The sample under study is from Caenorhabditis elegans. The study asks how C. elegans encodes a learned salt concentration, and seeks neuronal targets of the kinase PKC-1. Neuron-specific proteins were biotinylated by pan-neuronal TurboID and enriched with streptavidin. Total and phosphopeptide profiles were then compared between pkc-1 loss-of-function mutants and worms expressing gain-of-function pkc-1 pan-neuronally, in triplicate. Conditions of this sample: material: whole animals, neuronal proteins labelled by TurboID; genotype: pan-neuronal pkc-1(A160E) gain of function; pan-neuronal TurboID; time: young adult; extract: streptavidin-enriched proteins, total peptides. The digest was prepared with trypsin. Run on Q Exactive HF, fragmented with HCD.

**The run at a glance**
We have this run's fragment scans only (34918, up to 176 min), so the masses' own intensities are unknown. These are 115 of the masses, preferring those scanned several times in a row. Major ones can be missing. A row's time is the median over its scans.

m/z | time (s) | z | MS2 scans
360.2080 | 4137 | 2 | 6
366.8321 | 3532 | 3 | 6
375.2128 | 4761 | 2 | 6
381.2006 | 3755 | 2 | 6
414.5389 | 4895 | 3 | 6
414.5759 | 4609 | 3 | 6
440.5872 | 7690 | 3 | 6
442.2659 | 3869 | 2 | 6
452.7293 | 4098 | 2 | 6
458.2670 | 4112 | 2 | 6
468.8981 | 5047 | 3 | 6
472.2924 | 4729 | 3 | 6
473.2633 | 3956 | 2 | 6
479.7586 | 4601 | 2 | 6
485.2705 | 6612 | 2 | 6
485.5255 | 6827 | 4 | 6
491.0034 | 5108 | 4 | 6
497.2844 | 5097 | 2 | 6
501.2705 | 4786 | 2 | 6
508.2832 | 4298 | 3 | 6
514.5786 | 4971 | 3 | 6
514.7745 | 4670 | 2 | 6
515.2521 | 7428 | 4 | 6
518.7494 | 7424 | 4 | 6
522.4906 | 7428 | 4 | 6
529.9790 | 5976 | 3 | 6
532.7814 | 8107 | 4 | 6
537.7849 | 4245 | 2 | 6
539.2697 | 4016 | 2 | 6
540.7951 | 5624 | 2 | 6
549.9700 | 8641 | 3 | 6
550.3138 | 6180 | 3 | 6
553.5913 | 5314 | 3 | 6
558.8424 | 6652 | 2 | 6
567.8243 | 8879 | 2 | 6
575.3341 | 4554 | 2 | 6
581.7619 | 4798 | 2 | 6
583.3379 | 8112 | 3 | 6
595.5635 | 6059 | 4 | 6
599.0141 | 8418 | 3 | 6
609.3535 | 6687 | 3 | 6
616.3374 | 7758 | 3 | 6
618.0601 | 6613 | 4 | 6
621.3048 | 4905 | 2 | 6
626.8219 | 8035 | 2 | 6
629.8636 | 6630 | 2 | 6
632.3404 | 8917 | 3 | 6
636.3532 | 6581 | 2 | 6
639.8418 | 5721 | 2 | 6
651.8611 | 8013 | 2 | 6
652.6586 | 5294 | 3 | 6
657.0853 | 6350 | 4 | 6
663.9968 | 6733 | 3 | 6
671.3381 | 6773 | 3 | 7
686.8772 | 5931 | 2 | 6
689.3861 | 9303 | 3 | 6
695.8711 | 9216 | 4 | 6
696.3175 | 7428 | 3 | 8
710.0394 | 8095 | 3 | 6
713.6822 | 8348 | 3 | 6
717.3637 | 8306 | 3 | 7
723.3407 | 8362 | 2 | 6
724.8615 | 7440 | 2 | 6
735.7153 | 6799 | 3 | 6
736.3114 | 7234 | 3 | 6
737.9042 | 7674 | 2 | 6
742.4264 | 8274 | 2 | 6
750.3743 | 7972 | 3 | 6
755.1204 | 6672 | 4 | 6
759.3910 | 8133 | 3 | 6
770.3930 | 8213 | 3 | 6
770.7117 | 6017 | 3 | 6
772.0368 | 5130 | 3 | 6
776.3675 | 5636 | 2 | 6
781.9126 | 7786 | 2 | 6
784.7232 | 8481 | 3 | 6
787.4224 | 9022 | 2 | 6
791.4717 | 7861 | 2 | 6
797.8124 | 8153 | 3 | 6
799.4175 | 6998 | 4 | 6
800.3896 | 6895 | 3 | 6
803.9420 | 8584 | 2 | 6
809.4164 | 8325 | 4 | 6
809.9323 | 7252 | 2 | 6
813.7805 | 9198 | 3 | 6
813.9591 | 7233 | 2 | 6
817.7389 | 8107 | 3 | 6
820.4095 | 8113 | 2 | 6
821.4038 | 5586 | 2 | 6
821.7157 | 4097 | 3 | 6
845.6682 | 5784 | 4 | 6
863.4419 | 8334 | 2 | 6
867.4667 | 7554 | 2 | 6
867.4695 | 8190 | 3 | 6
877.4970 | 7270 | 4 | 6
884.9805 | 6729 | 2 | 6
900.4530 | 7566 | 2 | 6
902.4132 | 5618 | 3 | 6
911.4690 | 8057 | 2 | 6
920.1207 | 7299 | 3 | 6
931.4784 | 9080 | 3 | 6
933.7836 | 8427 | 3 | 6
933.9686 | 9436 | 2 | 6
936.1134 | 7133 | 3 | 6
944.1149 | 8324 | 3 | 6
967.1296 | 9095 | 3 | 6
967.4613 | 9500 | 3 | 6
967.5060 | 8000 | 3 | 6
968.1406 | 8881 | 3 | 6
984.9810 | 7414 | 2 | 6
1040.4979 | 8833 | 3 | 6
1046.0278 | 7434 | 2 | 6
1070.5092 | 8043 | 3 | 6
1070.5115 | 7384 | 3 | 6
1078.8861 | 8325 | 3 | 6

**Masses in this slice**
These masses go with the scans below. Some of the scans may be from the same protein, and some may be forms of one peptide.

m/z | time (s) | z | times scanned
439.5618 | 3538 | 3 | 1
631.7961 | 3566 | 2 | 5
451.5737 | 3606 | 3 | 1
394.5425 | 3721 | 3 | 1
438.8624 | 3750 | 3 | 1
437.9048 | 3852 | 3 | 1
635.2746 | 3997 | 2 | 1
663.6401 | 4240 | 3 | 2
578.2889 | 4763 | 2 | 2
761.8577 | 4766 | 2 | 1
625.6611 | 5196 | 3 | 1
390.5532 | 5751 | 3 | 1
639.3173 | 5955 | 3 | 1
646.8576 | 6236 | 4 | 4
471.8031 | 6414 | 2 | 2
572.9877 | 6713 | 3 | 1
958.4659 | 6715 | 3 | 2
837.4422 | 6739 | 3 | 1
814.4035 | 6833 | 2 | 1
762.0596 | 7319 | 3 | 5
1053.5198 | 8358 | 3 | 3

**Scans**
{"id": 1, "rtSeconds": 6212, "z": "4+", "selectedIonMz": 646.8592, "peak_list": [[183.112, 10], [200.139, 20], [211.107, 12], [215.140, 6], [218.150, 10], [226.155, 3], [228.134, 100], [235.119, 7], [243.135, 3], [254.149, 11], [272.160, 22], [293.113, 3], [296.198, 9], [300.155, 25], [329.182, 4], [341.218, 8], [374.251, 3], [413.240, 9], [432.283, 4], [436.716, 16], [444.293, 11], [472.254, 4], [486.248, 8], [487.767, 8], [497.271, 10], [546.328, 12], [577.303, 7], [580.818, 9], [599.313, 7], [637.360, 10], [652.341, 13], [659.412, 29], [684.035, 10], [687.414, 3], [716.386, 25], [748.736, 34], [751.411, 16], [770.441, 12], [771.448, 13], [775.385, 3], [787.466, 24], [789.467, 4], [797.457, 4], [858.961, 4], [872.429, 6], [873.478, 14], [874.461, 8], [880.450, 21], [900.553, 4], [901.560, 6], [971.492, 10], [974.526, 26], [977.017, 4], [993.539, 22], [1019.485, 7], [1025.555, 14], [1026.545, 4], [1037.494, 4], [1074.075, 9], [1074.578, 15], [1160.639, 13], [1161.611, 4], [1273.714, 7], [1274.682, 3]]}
Ions assigned: b2 = 228.134; y21 3+ = 748.736; y9 = 974.526; y20 3+ = 716.386; a2 = 200.139; y14 2+ = 751.411; y20 2+ isotope = 1074.578; y19 2+ = 1025.555; y8 = 873.478; b2-NH3 = 211.107; y4 = 444.293; y19 3+ = 684.035; y12 2+ = 637.360; y20 2+ = 1074.075; y11 2+ = 580.818; y9 2+ = 487.767; b3 = 341.218; int. PH = 235.119; y12 = 1273.714; y16 2+ = 858.961; y18 2+ = 977.017; y6 = 687.414
Peptide candidates:
  INIPPPHVTNEVISVTGEKDGVLR: high, 99%
Source protein: K Homology domain-containing protein (vgln-1, Q17832)
Likely co-fragmented peptide: IGTIYEGTSNIQLNTIAK/3 at m/z 646.02, with y2 = 218.150; b3 = 272.160; y4 = 432.283; y5 = 546.328; y6 = 659.412; y7 = 787.466; y8 = 900.553

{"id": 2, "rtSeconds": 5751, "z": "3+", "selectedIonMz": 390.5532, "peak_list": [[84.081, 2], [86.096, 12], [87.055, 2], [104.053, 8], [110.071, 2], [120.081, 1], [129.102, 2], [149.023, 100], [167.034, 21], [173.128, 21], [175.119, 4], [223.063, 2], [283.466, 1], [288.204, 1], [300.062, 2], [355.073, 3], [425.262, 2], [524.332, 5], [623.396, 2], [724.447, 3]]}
Ions assigned: a2 = 173.128; immonium L/I = 86.096; immonium M = 104.053; y4 = 524.332; y1 = 175.119; y6 = 724.447; y5 = 623.396; immonium N = 87.055; y3 = 425.262; immonium H = 110.071; y2 = 288.204
Peptide candidates:
  SLMNTVVHLR: high, 99%
Source protein: SWI/SNF chromatin remodeling complex core catalytic subunit swsn-4 (swsn-4, G5EF53)

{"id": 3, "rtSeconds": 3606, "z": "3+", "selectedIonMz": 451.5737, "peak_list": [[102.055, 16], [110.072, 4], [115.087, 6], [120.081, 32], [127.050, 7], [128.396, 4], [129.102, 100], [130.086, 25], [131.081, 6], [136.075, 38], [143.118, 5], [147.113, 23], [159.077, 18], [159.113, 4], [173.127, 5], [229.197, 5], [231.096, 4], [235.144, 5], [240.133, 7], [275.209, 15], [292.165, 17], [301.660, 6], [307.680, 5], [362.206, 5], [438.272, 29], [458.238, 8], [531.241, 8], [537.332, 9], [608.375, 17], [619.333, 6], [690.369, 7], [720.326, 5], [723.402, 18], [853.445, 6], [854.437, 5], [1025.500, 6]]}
Ions assigned: y1-H2O = 129.102; immonium Y = 136.075; y3 = 438.272; y1-NH3 = 130.086; y1 = 147.113; y6 = 723.402; y5 = 608.375; immonium E = 102.055; y2 = 275.209; y4 = 537.332; b5 = 531.241; y6 2+ = 362.206
Peptide candidates:
  GDKTEVDAVYKK: high, 99%
Source protein: K Homology domain-containing protein (vgln-1, Q17832)

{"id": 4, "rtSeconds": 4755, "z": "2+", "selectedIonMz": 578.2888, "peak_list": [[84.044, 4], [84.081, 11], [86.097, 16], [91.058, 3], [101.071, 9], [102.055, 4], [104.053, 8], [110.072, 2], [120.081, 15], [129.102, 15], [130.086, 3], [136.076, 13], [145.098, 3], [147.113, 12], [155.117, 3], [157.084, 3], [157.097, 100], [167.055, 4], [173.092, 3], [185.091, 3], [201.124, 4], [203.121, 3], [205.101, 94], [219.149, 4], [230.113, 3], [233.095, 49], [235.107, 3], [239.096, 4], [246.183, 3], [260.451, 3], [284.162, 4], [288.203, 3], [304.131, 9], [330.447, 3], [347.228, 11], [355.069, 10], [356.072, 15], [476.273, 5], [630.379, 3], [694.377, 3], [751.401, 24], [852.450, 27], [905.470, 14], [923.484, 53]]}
Ions assigned: a2 = 205.101; y9 = 923.484; b2 = 233.095; y8 = 852.450; y7 = 751.401; y1-H2O = 129.102; immonium F = 120.081; y9-H2O = 905.470; y1 = 147.113; immonium K-NH3 = 84.081; y3 = 347.228; b3 = 304.131; immonium M = 104.053; y4 = 476.273; int. TV = 201.124; immonium E = 102.055; immonium E-H2O = 84.044; int. AT = 173.092; int. ATG = 230.113; y1-NH3 = 130.086; int. AT-CO = 145.098; y6 = 694.377; y2 = 246.183
Peptide candidates:
  TMATGAFETVK: high, 99%
Source protein: Putative complexin-1 (cpx-1, Q9GUM7)

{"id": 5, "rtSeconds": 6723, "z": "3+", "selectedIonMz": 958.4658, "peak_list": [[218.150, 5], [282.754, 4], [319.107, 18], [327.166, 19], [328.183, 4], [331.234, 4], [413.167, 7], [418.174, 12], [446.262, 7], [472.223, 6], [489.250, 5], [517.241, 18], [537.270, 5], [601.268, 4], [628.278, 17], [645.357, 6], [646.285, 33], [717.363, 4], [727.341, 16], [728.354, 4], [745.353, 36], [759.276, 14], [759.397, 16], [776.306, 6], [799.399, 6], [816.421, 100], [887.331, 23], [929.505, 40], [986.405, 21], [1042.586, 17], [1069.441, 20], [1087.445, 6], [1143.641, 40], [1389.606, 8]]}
Ions assigned: y8 = 816.421; y11 = 1143.641; y9 = 929.505; b7 = 745.353; b6 = 646.285; b5 = 517.241; b3 = 319.107; b6-H2O = 628.278; y10 = 1042.586; y7 = 759.397; b7-H2O = 727.341; b4 = 418.174; y4 = 446.262; int. PAED = 413.167; y6 = 645.357; y8-NH3 = 799.399; y2 = 218.150; a5 = 489.250; a7 = 717.363; y3 = 331.234
Peptide candidates:
  TGC(+57.02)VVEVPAEDSGSDQVTLIGNAQDLAK: high, 99%
Source protein: K Homology domain-containing protein (vgln-1, Q17832)

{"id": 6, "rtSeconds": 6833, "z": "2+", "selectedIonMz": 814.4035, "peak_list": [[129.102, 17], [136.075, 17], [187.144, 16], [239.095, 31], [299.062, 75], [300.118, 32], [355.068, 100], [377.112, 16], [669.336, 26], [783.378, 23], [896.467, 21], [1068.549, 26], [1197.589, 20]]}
Ions assigned: b3-H2O = 300.118; y5 = 669.336; y9 = 1068.549; y6 = 783.378; y7 = 896.467; y10 = 1197.589; immonium Y = 136.075
Peptide candidates:
  DTTLETALNPYAYR: fairly high, 90%
Source protein: SWI/SNF chromatin remodeling complex core catalytic subunit swsn-4 (swsn-4, G5EF53)

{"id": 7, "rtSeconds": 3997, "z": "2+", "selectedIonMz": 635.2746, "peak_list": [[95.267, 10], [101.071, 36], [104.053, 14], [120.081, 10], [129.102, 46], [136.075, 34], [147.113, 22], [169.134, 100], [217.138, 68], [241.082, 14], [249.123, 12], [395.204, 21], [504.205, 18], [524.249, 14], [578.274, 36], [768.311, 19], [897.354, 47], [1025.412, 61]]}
Ions assigned: a2 = 217.138; y8 = 1025.412; y7 = 897.354; immonium Q = 101.071; immonium Y = 136.075; y3 = 395.204; y6 = 768.311; y8-H2O 2+ = 504.205; y4 = 524.249; immonium M = 104.053
Peptide candidates:
  LMQEDEEGYR: high, 99%
Source protein: SWI/SNF chromatin remodeling complex core catalytic subunit swsn-4 (swsn-4, G5EF53)

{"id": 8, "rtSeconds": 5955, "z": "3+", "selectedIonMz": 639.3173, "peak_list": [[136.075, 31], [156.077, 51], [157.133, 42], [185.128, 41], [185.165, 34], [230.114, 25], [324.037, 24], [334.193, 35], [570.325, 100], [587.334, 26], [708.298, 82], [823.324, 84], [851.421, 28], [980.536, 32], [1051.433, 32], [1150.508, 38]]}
Ions assigned: b5 = 570.325; y7 = 823.324; y6 = 708.298; y10 = 1150.508; b6 2+ = 334.193; y9 = 1051.433; b9 = 980.536
Peptide candidates:
  IKVDNPVVDLDGDEMTR: fairly high, 90%
Source protein: Isocitrate dehydrogenase [NADP] (idh-2, O17643)

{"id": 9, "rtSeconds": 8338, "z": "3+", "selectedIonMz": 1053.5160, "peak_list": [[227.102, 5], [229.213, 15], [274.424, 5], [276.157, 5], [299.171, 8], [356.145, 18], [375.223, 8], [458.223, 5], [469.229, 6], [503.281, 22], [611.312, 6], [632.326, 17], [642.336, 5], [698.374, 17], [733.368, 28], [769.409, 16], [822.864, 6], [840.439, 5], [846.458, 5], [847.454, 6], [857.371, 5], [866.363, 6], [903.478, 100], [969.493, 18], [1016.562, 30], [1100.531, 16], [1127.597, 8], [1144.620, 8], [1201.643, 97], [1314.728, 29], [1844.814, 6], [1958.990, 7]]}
Ions assigned: y8 = 903.478; y11 = 1201.643; y9 = 1016.562; y12 = 1314.728; y6 = 733.368; y4 = 503.281; b9 = 969.493; int. PEE = 356.145; b6 = 698.374; y5 = 632.326; b7 = 769.409; b10 = 1100.531; y10-NH3 = 1127.597; int. IGQ = 299.171; y3 = 375.223; y10 = 1144.620; b15 2+ = 822.864; b17 = 1844.814; int. PEEI = 469.229; b16 2+ = 866.363; b16-H2O 2+ = 857.371; y7 = 846.458; b8 = 840.439; int. TEQV = 458.223; y2 = 276.157; int. PE = 227.102
Peptide candidates:
  KTPEEIAAEMNAEDDSLIGQLGLTEQVEK: high, 99%
Source protein: Putative complexin-1 (cpx-1, Q9GUM7)

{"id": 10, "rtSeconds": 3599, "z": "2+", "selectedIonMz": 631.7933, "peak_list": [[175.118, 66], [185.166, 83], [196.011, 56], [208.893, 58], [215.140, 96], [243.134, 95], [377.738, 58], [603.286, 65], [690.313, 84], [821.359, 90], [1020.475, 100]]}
Ions assigned: a2 = 215.140; b2 = 243.134; y8 = 821.359; y7 = 690.313; y1 = 175.118; y6 = 603.286
Peptide candidates:
  IEAQMSGGGQER: fairly high, 90%
Source protein: cysteine desulfurase (nfs-1, O61741)

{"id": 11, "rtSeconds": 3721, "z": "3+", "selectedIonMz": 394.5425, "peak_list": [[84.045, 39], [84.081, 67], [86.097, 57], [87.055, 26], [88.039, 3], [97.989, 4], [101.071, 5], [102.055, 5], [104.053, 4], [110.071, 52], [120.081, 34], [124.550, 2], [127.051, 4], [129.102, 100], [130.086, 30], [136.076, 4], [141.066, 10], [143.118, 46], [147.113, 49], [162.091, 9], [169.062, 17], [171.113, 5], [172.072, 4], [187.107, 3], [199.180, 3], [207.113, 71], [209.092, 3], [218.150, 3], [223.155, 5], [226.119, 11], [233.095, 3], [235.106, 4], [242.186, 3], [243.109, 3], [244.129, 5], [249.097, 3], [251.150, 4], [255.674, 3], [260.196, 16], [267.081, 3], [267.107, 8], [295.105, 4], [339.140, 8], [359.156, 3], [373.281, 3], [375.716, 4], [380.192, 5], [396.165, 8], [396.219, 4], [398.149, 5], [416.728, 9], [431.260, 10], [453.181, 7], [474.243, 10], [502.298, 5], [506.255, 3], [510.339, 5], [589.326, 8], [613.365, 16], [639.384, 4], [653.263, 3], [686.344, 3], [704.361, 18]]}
Ions assigned: nothing assigned
Peptide candidates: no confident match

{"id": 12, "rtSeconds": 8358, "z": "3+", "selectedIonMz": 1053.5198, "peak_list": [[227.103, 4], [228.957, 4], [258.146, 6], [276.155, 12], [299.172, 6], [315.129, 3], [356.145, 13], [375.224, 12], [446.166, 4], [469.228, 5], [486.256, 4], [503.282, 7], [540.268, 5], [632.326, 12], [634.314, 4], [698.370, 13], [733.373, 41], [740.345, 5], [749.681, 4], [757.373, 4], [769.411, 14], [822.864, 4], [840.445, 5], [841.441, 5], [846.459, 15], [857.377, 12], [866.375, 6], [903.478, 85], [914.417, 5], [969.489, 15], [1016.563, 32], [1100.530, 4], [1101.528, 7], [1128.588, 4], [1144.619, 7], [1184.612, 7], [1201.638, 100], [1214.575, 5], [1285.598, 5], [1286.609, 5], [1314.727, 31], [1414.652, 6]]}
The same precursor as scan 9 and at about the same time. Recurring here: that scan's y5, y6, y7, y8, y9, y10, y11 and y12.
Ions assigned: y11 = 1201.638; y8 = 903.478; y6 = 733.373; y9 = 1016.563; y12 = 1314.727; b9 = 969.489; y7 = 846.459; b7 = 769.411; int. PEE = 356.145; b6 = 698.370; y3 = 375.224; y2 = 276.155; y5 = 632.326; y4 = 503.282; y10 = 1144.619; y11-NH3 = 1184.612; y2-H2O = 258.146; b16 2+ = 866.375; int. IGQ = 299.172; b13 = 1414.652; b8 isotope = 841.441; b8 = 840.445; b12 isotope = 1286.609; int. PEEI = 469.228; int. PEEIA = 540.268; b12 = 1285.598; b11 = 1214.575; b10 = 1100.530; int. PE = 227.103; b15 2+ = 822.864; y4-NH3 = 486.256; int. NAE = 315.129
Peptide candidates:
  KTPEEIAAEMNAEDDSLIGQLGLTEQVEK: high, 99%
Source protein: Putative complexin-1 (cpx-1, Q9GUM7)

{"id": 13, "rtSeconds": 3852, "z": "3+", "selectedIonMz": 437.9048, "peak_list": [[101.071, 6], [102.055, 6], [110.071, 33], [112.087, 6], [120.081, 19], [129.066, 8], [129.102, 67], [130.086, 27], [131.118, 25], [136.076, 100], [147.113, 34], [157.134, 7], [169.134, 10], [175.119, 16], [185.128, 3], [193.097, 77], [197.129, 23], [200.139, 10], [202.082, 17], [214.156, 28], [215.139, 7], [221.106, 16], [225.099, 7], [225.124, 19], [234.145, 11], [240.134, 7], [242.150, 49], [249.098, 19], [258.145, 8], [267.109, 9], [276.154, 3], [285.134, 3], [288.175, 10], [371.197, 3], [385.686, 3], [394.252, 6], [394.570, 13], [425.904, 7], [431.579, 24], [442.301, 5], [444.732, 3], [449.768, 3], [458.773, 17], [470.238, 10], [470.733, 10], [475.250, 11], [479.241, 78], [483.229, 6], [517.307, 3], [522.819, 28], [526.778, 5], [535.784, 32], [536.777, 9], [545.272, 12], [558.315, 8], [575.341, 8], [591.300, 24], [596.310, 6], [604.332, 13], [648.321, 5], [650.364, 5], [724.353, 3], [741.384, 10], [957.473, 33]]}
Ions assigned: y9 2+ = 479.241; y1-H2O = 129.102; b2 = 242.150; y1 = 147.113; y9 = 957.473; y10 2+ = 535.784; a2 = 214.156; y1-NH3 = 130.086; y11-NH3 2+ = 591.300; b2-NH3 = 225.124; y2 = 234.145; y5 = 475.250; y9-NH3 2+ = 470.733; y9-H2O 2+ = 470.238; int. PNRD = 483.229; immonium Q = 101.071; immonium R-NH3 = 112.087; y10-H2O 2+ = 526.778
Peptide candidates:
  IQIPNRDGPSSK: fairly high, 90%
Source protein: K Homology domain-containing protein (vgln-1, Q17832)

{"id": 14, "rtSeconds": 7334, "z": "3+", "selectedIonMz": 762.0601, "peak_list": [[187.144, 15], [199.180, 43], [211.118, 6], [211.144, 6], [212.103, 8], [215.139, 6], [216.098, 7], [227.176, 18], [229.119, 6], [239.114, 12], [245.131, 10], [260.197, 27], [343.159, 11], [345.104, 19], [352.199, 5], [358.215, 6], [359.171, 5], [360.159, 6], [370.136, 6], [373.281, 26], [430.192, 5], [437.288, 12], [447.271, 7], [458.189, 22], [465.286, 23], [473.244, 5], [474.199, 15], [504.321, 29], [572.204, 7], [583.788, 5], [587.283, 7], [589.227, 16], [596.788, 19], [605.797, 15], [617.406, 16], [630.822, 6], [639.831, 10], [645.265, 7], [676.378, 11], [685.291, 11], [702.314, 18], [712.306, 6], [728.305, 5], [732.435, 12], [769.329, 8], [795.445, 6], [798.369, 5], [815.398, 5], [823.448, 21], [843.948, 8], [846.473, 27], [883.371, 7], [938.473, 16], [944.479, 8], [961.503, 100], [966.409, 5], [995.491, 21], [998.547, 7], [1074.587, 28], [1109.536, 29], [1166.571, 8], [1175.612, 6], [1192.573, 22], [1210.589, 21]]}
Ions assigned: y8 = 961.503; a2 = 199.180; y4 = 504.321; y9 = 1074.587; y7 = 846.473; y2 = 260.197; y3 = 373.281; b4 = 465.286; int. LDND = 458.189; b11-NH3 = 1192.573; b7 = 823.448; b11-NH3 2+ = 596.788; int. DND = 345.104; b2 = 227.176; y5 = 617.406; int. NDIM = 474.199; y3 2+ = 187.144; y6 = 732.435; int. TH = 239.114; a4 = 437.288; int. LDN = 343.159; b6 = 676.378; int. IM = 245.131; int. PN = 212.103; y8-NH3 = 944.479; int. NT = 216.098; b4-H2O = 447.271; int. DIM = 360.159; int. IT = 215.139; int. TH-CO = 211.118; int. IML = 358.215; int. LD = 229.119; int. PNF = 359.171; int. ITH = 352.199; int. DIML = 473.244
Peptide candidates:
  IITHPNFNGNTLDNDIMLIK as its M+1 isotope: fairly high, 90%
Source protein: Trypsin (P00761, Sus scrofa), a common contaminant

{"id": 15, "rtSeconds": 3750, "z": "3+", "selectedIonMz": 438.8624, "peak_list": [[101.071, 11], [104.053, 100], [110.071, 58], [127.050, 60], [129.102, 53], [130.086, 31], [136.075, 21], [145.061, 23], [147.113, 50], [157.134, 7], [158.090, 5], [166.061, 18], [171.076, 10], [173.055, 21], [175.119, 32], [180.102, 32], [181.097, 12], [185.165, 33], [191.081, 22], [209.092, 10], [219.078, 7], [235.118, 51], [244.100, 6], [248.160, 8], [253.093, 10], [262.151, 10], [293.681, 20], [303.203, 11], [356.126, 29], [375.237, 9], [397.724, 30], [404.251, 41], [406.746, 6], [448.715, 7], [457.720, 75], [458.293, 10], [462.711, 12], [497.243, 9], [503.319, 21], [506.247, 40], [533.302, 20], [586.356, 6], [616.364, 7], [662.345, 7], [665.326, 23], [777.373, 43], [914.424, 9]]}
Ions assigned: immonium M = 104.053; y8 2+ = 457.720; immonium H = 110.071; int. PH = 235.118; y7 = 777.373; y9 2+ = 506.247; y1 = 175.119; a2 = 145.061; b2 = 173.055; y5 = 533.302; y2 = 262.151; int. HD = 253.093; y8 = 914.424; y3 = 375.237; y9-H2O 2+ = 497.243; y6 = 662.345; y8-H2O 2+ = 448.715; y1-NH3 = 158.090
Peptide candidates:
  GDMPHDEGTLSR: high, 99%
Source protein: Calponin-like protein OV9M (clik-1, Q23050)

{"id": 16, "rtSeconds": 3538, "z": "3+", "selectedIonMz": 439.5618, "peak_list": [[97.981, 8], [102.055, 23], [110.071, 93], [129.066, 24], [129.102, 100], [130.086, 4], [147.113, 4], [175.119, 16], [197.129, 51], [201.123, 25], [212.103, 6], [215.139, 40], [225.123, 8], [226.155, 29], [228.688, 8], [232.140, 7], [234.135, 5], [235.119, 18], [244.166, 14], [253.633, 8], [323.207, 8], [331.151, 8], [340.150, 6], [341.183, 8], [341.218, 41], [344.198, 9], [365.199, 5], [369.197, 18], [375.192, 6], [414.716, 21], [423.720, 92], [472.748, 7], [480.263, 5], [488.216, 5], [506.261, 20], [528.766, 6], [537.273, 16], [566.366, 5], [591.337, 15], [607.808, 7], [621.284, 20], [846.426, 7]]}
Ions assigned: immonium H = 110.071; y7 2+ = 423.720; a2 = 215.139; int. PK = 226.155; a1 = 102.055; y7-H2O 2+ = 414.716; y4 = 506.261; y5 = 621.284; y3 = 369.197; y1 = 175.119; int. PKD = 341.183; b2-H2O = 225.123; y4 2+ = 253.633; y2 = 232.140; y7 = 846.426; y9-H2O 2+ = 528.766; y6 2+ = 375.192; b3-H2O = 340.150; y8 2+ = 480.263
Peptide candidates:
  EIDIPKDHHGR: high, 99%
Source protein: K Homology domain-containing protein (vgln-1, Q17832)

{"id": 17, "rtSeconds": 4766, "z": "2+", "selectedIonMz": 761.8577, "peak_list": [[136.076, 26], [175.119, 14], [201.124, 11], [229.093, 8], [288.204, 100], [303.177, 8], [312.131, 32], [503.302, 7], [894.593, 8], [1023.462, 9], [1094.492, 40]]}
Ions assigned: y9 = 1094.492; b3-H2O = 312.131; y1 = 175.119; int. TV = 201.124; y8 = 1023.462; y2 = 303.177; b2 = 229.093
Peptide candidates:
  NNTVAFMQAQDQR: fairly high, 90%
Source protein: Calponin-like protein OV9M (clik-1, Q23050)

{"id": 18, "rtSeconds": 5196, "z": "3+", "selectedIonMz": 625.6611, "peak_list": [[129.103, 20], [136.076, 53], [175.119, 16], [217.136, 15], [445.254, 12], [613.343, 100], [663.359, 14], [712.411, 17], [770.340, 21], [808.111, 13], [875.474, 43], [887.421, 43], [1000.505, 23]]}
Ions assigned: y7 = 613.343; immonium Y = 136.076; b9 = 887.421; y9 = 875.474; b10 = 1000.505; b8-H2O = 770.340; y8 = 712.411; y1 = 175.119; y5 = 445.254
Peptide candidates:
  DRTGADATVIYVPAAGAAR: fairly high, 90%
Source protein: Succinate--CoA ligase [ADP/GDP-forming] subunit alpha, mitochondrial (sucl-2, O02642)

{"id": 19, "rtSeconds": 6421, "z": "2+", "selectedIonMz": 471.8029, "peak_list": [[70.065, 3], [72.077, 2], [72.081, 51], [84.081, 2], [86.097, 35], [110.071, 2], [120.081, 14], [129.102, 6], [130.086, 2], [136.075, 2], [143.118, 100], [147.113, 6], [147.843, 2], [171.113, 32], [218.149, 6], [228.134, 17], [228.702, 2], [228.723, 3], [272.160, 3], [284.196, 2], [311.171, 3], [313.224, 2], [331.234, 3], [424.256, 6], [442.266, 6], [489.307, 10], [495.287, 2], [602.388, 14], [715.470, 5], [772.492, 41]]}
Ions assigned: a2 = 143.118; immonium V = 72.081; y8 = 772.492; immonium L/I = 86.097; b2 = 171.113; b3 = 228.134; y6 = 602.388; y5 = 489.307; y1-H2O = 129.102; y1 = 147.113; y2 = 218.149; y7 = 715.470; int. LSA = 272.160; y3 = 331.234; immonium K-NH3 = 84.081; int. GLL = 284.196; y1-NH3 = 130.086; y3-H2O = 313.224
Peptide candidates:
  AVGLLSALAK: high, 99%
Source protein: K Homology domain-containing protein (vgln-1, Q17832)

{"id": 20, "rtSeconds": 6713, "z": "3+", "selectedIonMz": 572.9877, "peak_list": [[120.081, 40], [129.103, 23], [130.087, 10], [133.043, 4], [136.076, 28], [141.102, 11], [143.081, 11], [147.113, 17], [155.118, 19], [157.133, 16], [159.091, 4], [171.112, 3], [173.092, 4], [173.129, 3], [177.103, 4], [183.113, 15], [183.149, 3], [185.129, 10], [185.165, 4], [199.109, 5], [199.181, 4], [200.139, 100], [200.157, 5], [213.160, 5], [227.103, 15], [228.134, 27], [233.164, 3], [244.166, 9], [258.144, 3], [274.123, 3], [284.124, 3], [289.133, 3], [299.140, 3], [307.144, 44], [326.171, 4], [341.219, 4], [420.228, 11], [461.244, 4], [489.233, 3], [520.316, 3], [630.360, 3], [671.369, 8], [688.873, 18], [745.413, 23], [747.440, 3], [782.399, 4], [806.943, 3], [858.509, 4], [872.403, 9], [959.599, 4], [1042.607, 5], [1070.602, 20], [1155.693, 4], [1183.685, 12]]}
Ions assigned: a2 = 200.139; y2 = 307.144; immonium F = 120.081; b2 = 228.134; y1-H2O = 129.103; y13 2+ = 745.413; y12 2+ = 688.873; y1 = 147.113; int. EP = 227.103; y3 = 420.228; y1-NH3 = 130.087; int. EP-CO = 199.109; immonium C(cam) = 133.043; b3 = 341.219; int. LC(+57.02) = 274.123; y2-H2O = 289.133; y5 = 630.360; int. GTV = 258.144; int. LG = 171.112
Peptide candidates:
  NILGGTVFREPILC(+57.02)K: fairly high, 90%
Source protein: Isocitrate dehydrogenase [NADP] (idh-2, O17643)

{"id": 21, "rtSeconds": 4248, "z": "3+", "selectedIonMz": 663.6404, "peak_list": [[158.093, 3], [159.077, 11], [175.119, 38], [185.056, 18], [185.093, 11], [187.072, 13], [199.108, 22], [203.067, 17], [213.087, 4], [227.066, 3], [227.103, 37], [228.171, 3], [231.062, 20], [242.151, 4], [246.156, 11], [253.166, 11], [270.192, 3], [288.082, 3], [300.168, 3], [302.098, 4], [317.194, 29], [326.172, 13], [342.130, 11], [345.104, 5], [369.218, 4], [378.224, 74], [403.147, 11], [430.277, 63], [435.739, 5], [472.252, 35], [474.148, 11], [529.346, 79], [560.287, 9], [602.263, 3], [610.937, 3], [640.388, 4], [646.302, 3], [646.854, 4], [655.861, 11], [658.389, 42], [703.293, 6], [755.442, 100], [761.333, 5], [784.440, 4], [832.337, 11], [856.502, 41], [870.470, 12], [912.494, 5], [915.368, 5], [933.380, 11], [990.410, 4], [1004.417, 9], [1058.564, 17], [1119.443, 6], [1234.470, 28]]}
Ions assigned: y7 = 755.442; y5 = 529.346; y7 2+ = 378.224; y4 = 430.277; y6 = 658.389; y1 = 175.119; int. PE = 227.103; y3 = 317.194; b12 = 1234.470; int. PE-CO = 199.108; b2 = 231.062; a2 = 203.067; int. PEV = 326.172; int. GE = 187.072; y8 = 870.470; b5 = 474.148; int. DP-CO = 185.093; y2 = 246.156; int. TG = 159.077; int. EDP = 342.130; b9 = 933.380; int. TGED = 403.147; b8 = 832.337; b7 = 703.293; b11 = 1119.443; b4 = 345.104; b9-H2O = 915.368; y8 2+ = 435.739; int. GED = 302.098; b10 = 990.410; y7-H2O 2+ = 369.218; int. DP = 213.087; y1-NH3 = 158.093; b3 = 288.082; y3-NH3 = 300.168
Peptide candidates:
  DDGGEKTETGEDPEVIAAR: high, 99%
Source protein: Putative complexin-1 (cpx-1, Q9GUM7)

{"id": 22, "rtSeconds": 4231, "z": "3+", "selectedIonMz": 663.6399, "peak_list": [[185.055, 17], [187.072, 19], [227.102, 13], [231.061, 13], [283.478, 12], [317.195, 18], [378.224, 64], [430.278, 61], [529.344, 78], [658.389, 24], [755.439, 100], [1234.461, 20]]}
The same precursor as scan 21 and at about the same time. Recurring here: scan 21's b2, b12, y3, y4, y5, y6, y7 and y7 2+.
Ions assigned: y7 = 755.439; y5 = 529.344; y7 2+ = 378.224; y4 = 430.278; y6 = 658.389; b12 = 1234.461; int. GE = 187.072; y3 = 317.195; int. PE = 227.102; b2 = 231.061
Peptide candidates:
  DDGGEKTETGEDPEVIAAR: fairly high, 90%
Source protein: Putative complexin-1 (cpx-1, Q9GUM7)

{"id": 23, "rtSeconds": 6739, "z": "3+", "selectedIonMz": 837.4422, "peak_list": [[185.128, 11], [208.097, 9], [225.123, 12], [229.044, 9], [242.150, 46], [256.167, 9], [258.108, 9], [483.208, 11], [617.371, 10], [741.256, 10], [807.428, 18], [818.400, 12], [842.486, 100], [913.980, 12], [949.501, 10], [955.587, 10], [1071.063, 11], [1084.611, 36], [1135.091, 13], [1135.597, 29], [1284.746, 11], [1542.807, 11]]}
Ions assigned: y7 = 842.486; b2 = 242.150; y9 = 1084.611; y20 2+ isotope = 1135.597; y14 2+ = 807.428; y20 2+ = 1135.091; b2-NH3 = 225.123; y16 2+ = 913.980; y13 = 1542.807; int. LA = 185.128; b4-NH3 = 483.208; y17 2+ = 949.501; y5 = 617.371; int. QE = 258.108
Peptide candidates:
  IQEELANVAEESIEIPQKVQSR: fairly high, 90%
Source protein: K Homology domain-containing protein (vgln-1, Q17832)

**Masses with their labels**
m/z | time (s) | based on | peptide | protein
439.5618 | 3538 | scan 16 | EIDIPKDHHGR | vgln-1
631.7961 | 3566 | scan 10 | IEAQMSGGGQER | nfs-1
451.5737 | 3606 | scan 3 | GDKTEVDAVYKK | vgln-1
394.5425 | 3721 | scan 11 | unknown | -
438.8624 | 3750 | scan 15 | GDMPHDEGTLSR | clik-1
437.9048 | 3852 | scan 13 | IQIPNRDGPSSK | vgln-1
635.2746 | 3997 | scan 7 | LMQEDEEGYR | swsn-4
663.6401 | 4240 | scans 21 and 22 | DDGGEKTETGEDPEVIAAR | cpx-1
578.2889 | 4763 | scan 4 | TMATGAFETVK | cpx-1
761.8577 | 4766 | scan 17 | NNTVAFMQAQDQR | clik-1
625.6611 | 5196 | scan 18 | DRTGADATVIYVPAAGAAR | sucl-2
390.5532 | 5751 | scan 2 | SLMNTVVHLR | swsn-4
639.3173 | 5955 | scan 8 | IKVDNPVVDLDGDEMTR | idh-2
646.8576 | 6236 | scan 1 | INIPPPHVTNEVISVTGEKDGVLR | vgln-1
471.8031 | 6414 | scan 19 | AVGLLSALAK | vgln-1
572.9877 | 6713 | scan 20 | NILGGTVFREPILC(+57.02)K | idh-2
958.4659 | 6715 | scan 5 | TGC(+57.02)VVEVPAEDSGSDQVTLIGNAQDLAK | vgln-1
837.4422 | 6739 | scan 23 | IQEELANVAEESIEIPQKVQSR | vgln-1
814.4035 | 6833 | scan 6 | DTTLETALNPYAYR | swsn-4
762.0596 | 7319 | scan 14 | IITHPNFNGNTLDNDIMLIK as its M+1 isotope | Trypsin (P00761) of Sus scrofa, a contaminant
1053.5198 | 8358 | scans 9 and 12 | KTPEEIAAEMNAEDDSLIGQLGLTEQVEK | cpx-1

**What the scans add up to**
- Scans 1, 3, 5, 13, 16, 19 and 23: 7 peptides of K Homology domain-containing protein (vgln-1, Q17832). These scans cover residues 139-149, 169-180, 241-264, 309-336, 541-552, 629-650 and 695-704 of its 1220 residues.
- Scans 2, 6 and 7: 3 peptides of SWI/SNF chromatin remodeling complex core catalytic subunit swsn-4 (swsn-4, G5EF53). These scans cover residues 239-252, 342-351 and 806-815 of its 1474 residues.
- Scans 4, 9, 12, 21 and 22: 3 peptides of Putative complexin-1 (cpx-1, Q9GUM7). These scans cover residues 25-43, 95-123 and 126-136 of its 143 residues.
- Scans 8 and 20: 2 peptides of Isocitrate dehydrogenase [NADP] (idh-2, O17643). These scans cover residues 27-43 and 124-138 of its 435 residues.
- Scans 15 and 17: 2 peptides of Calponin-like protein OV9M (clik-1, Q23050). These scans cover residues 275-286 and 308-320 of its 406 residues.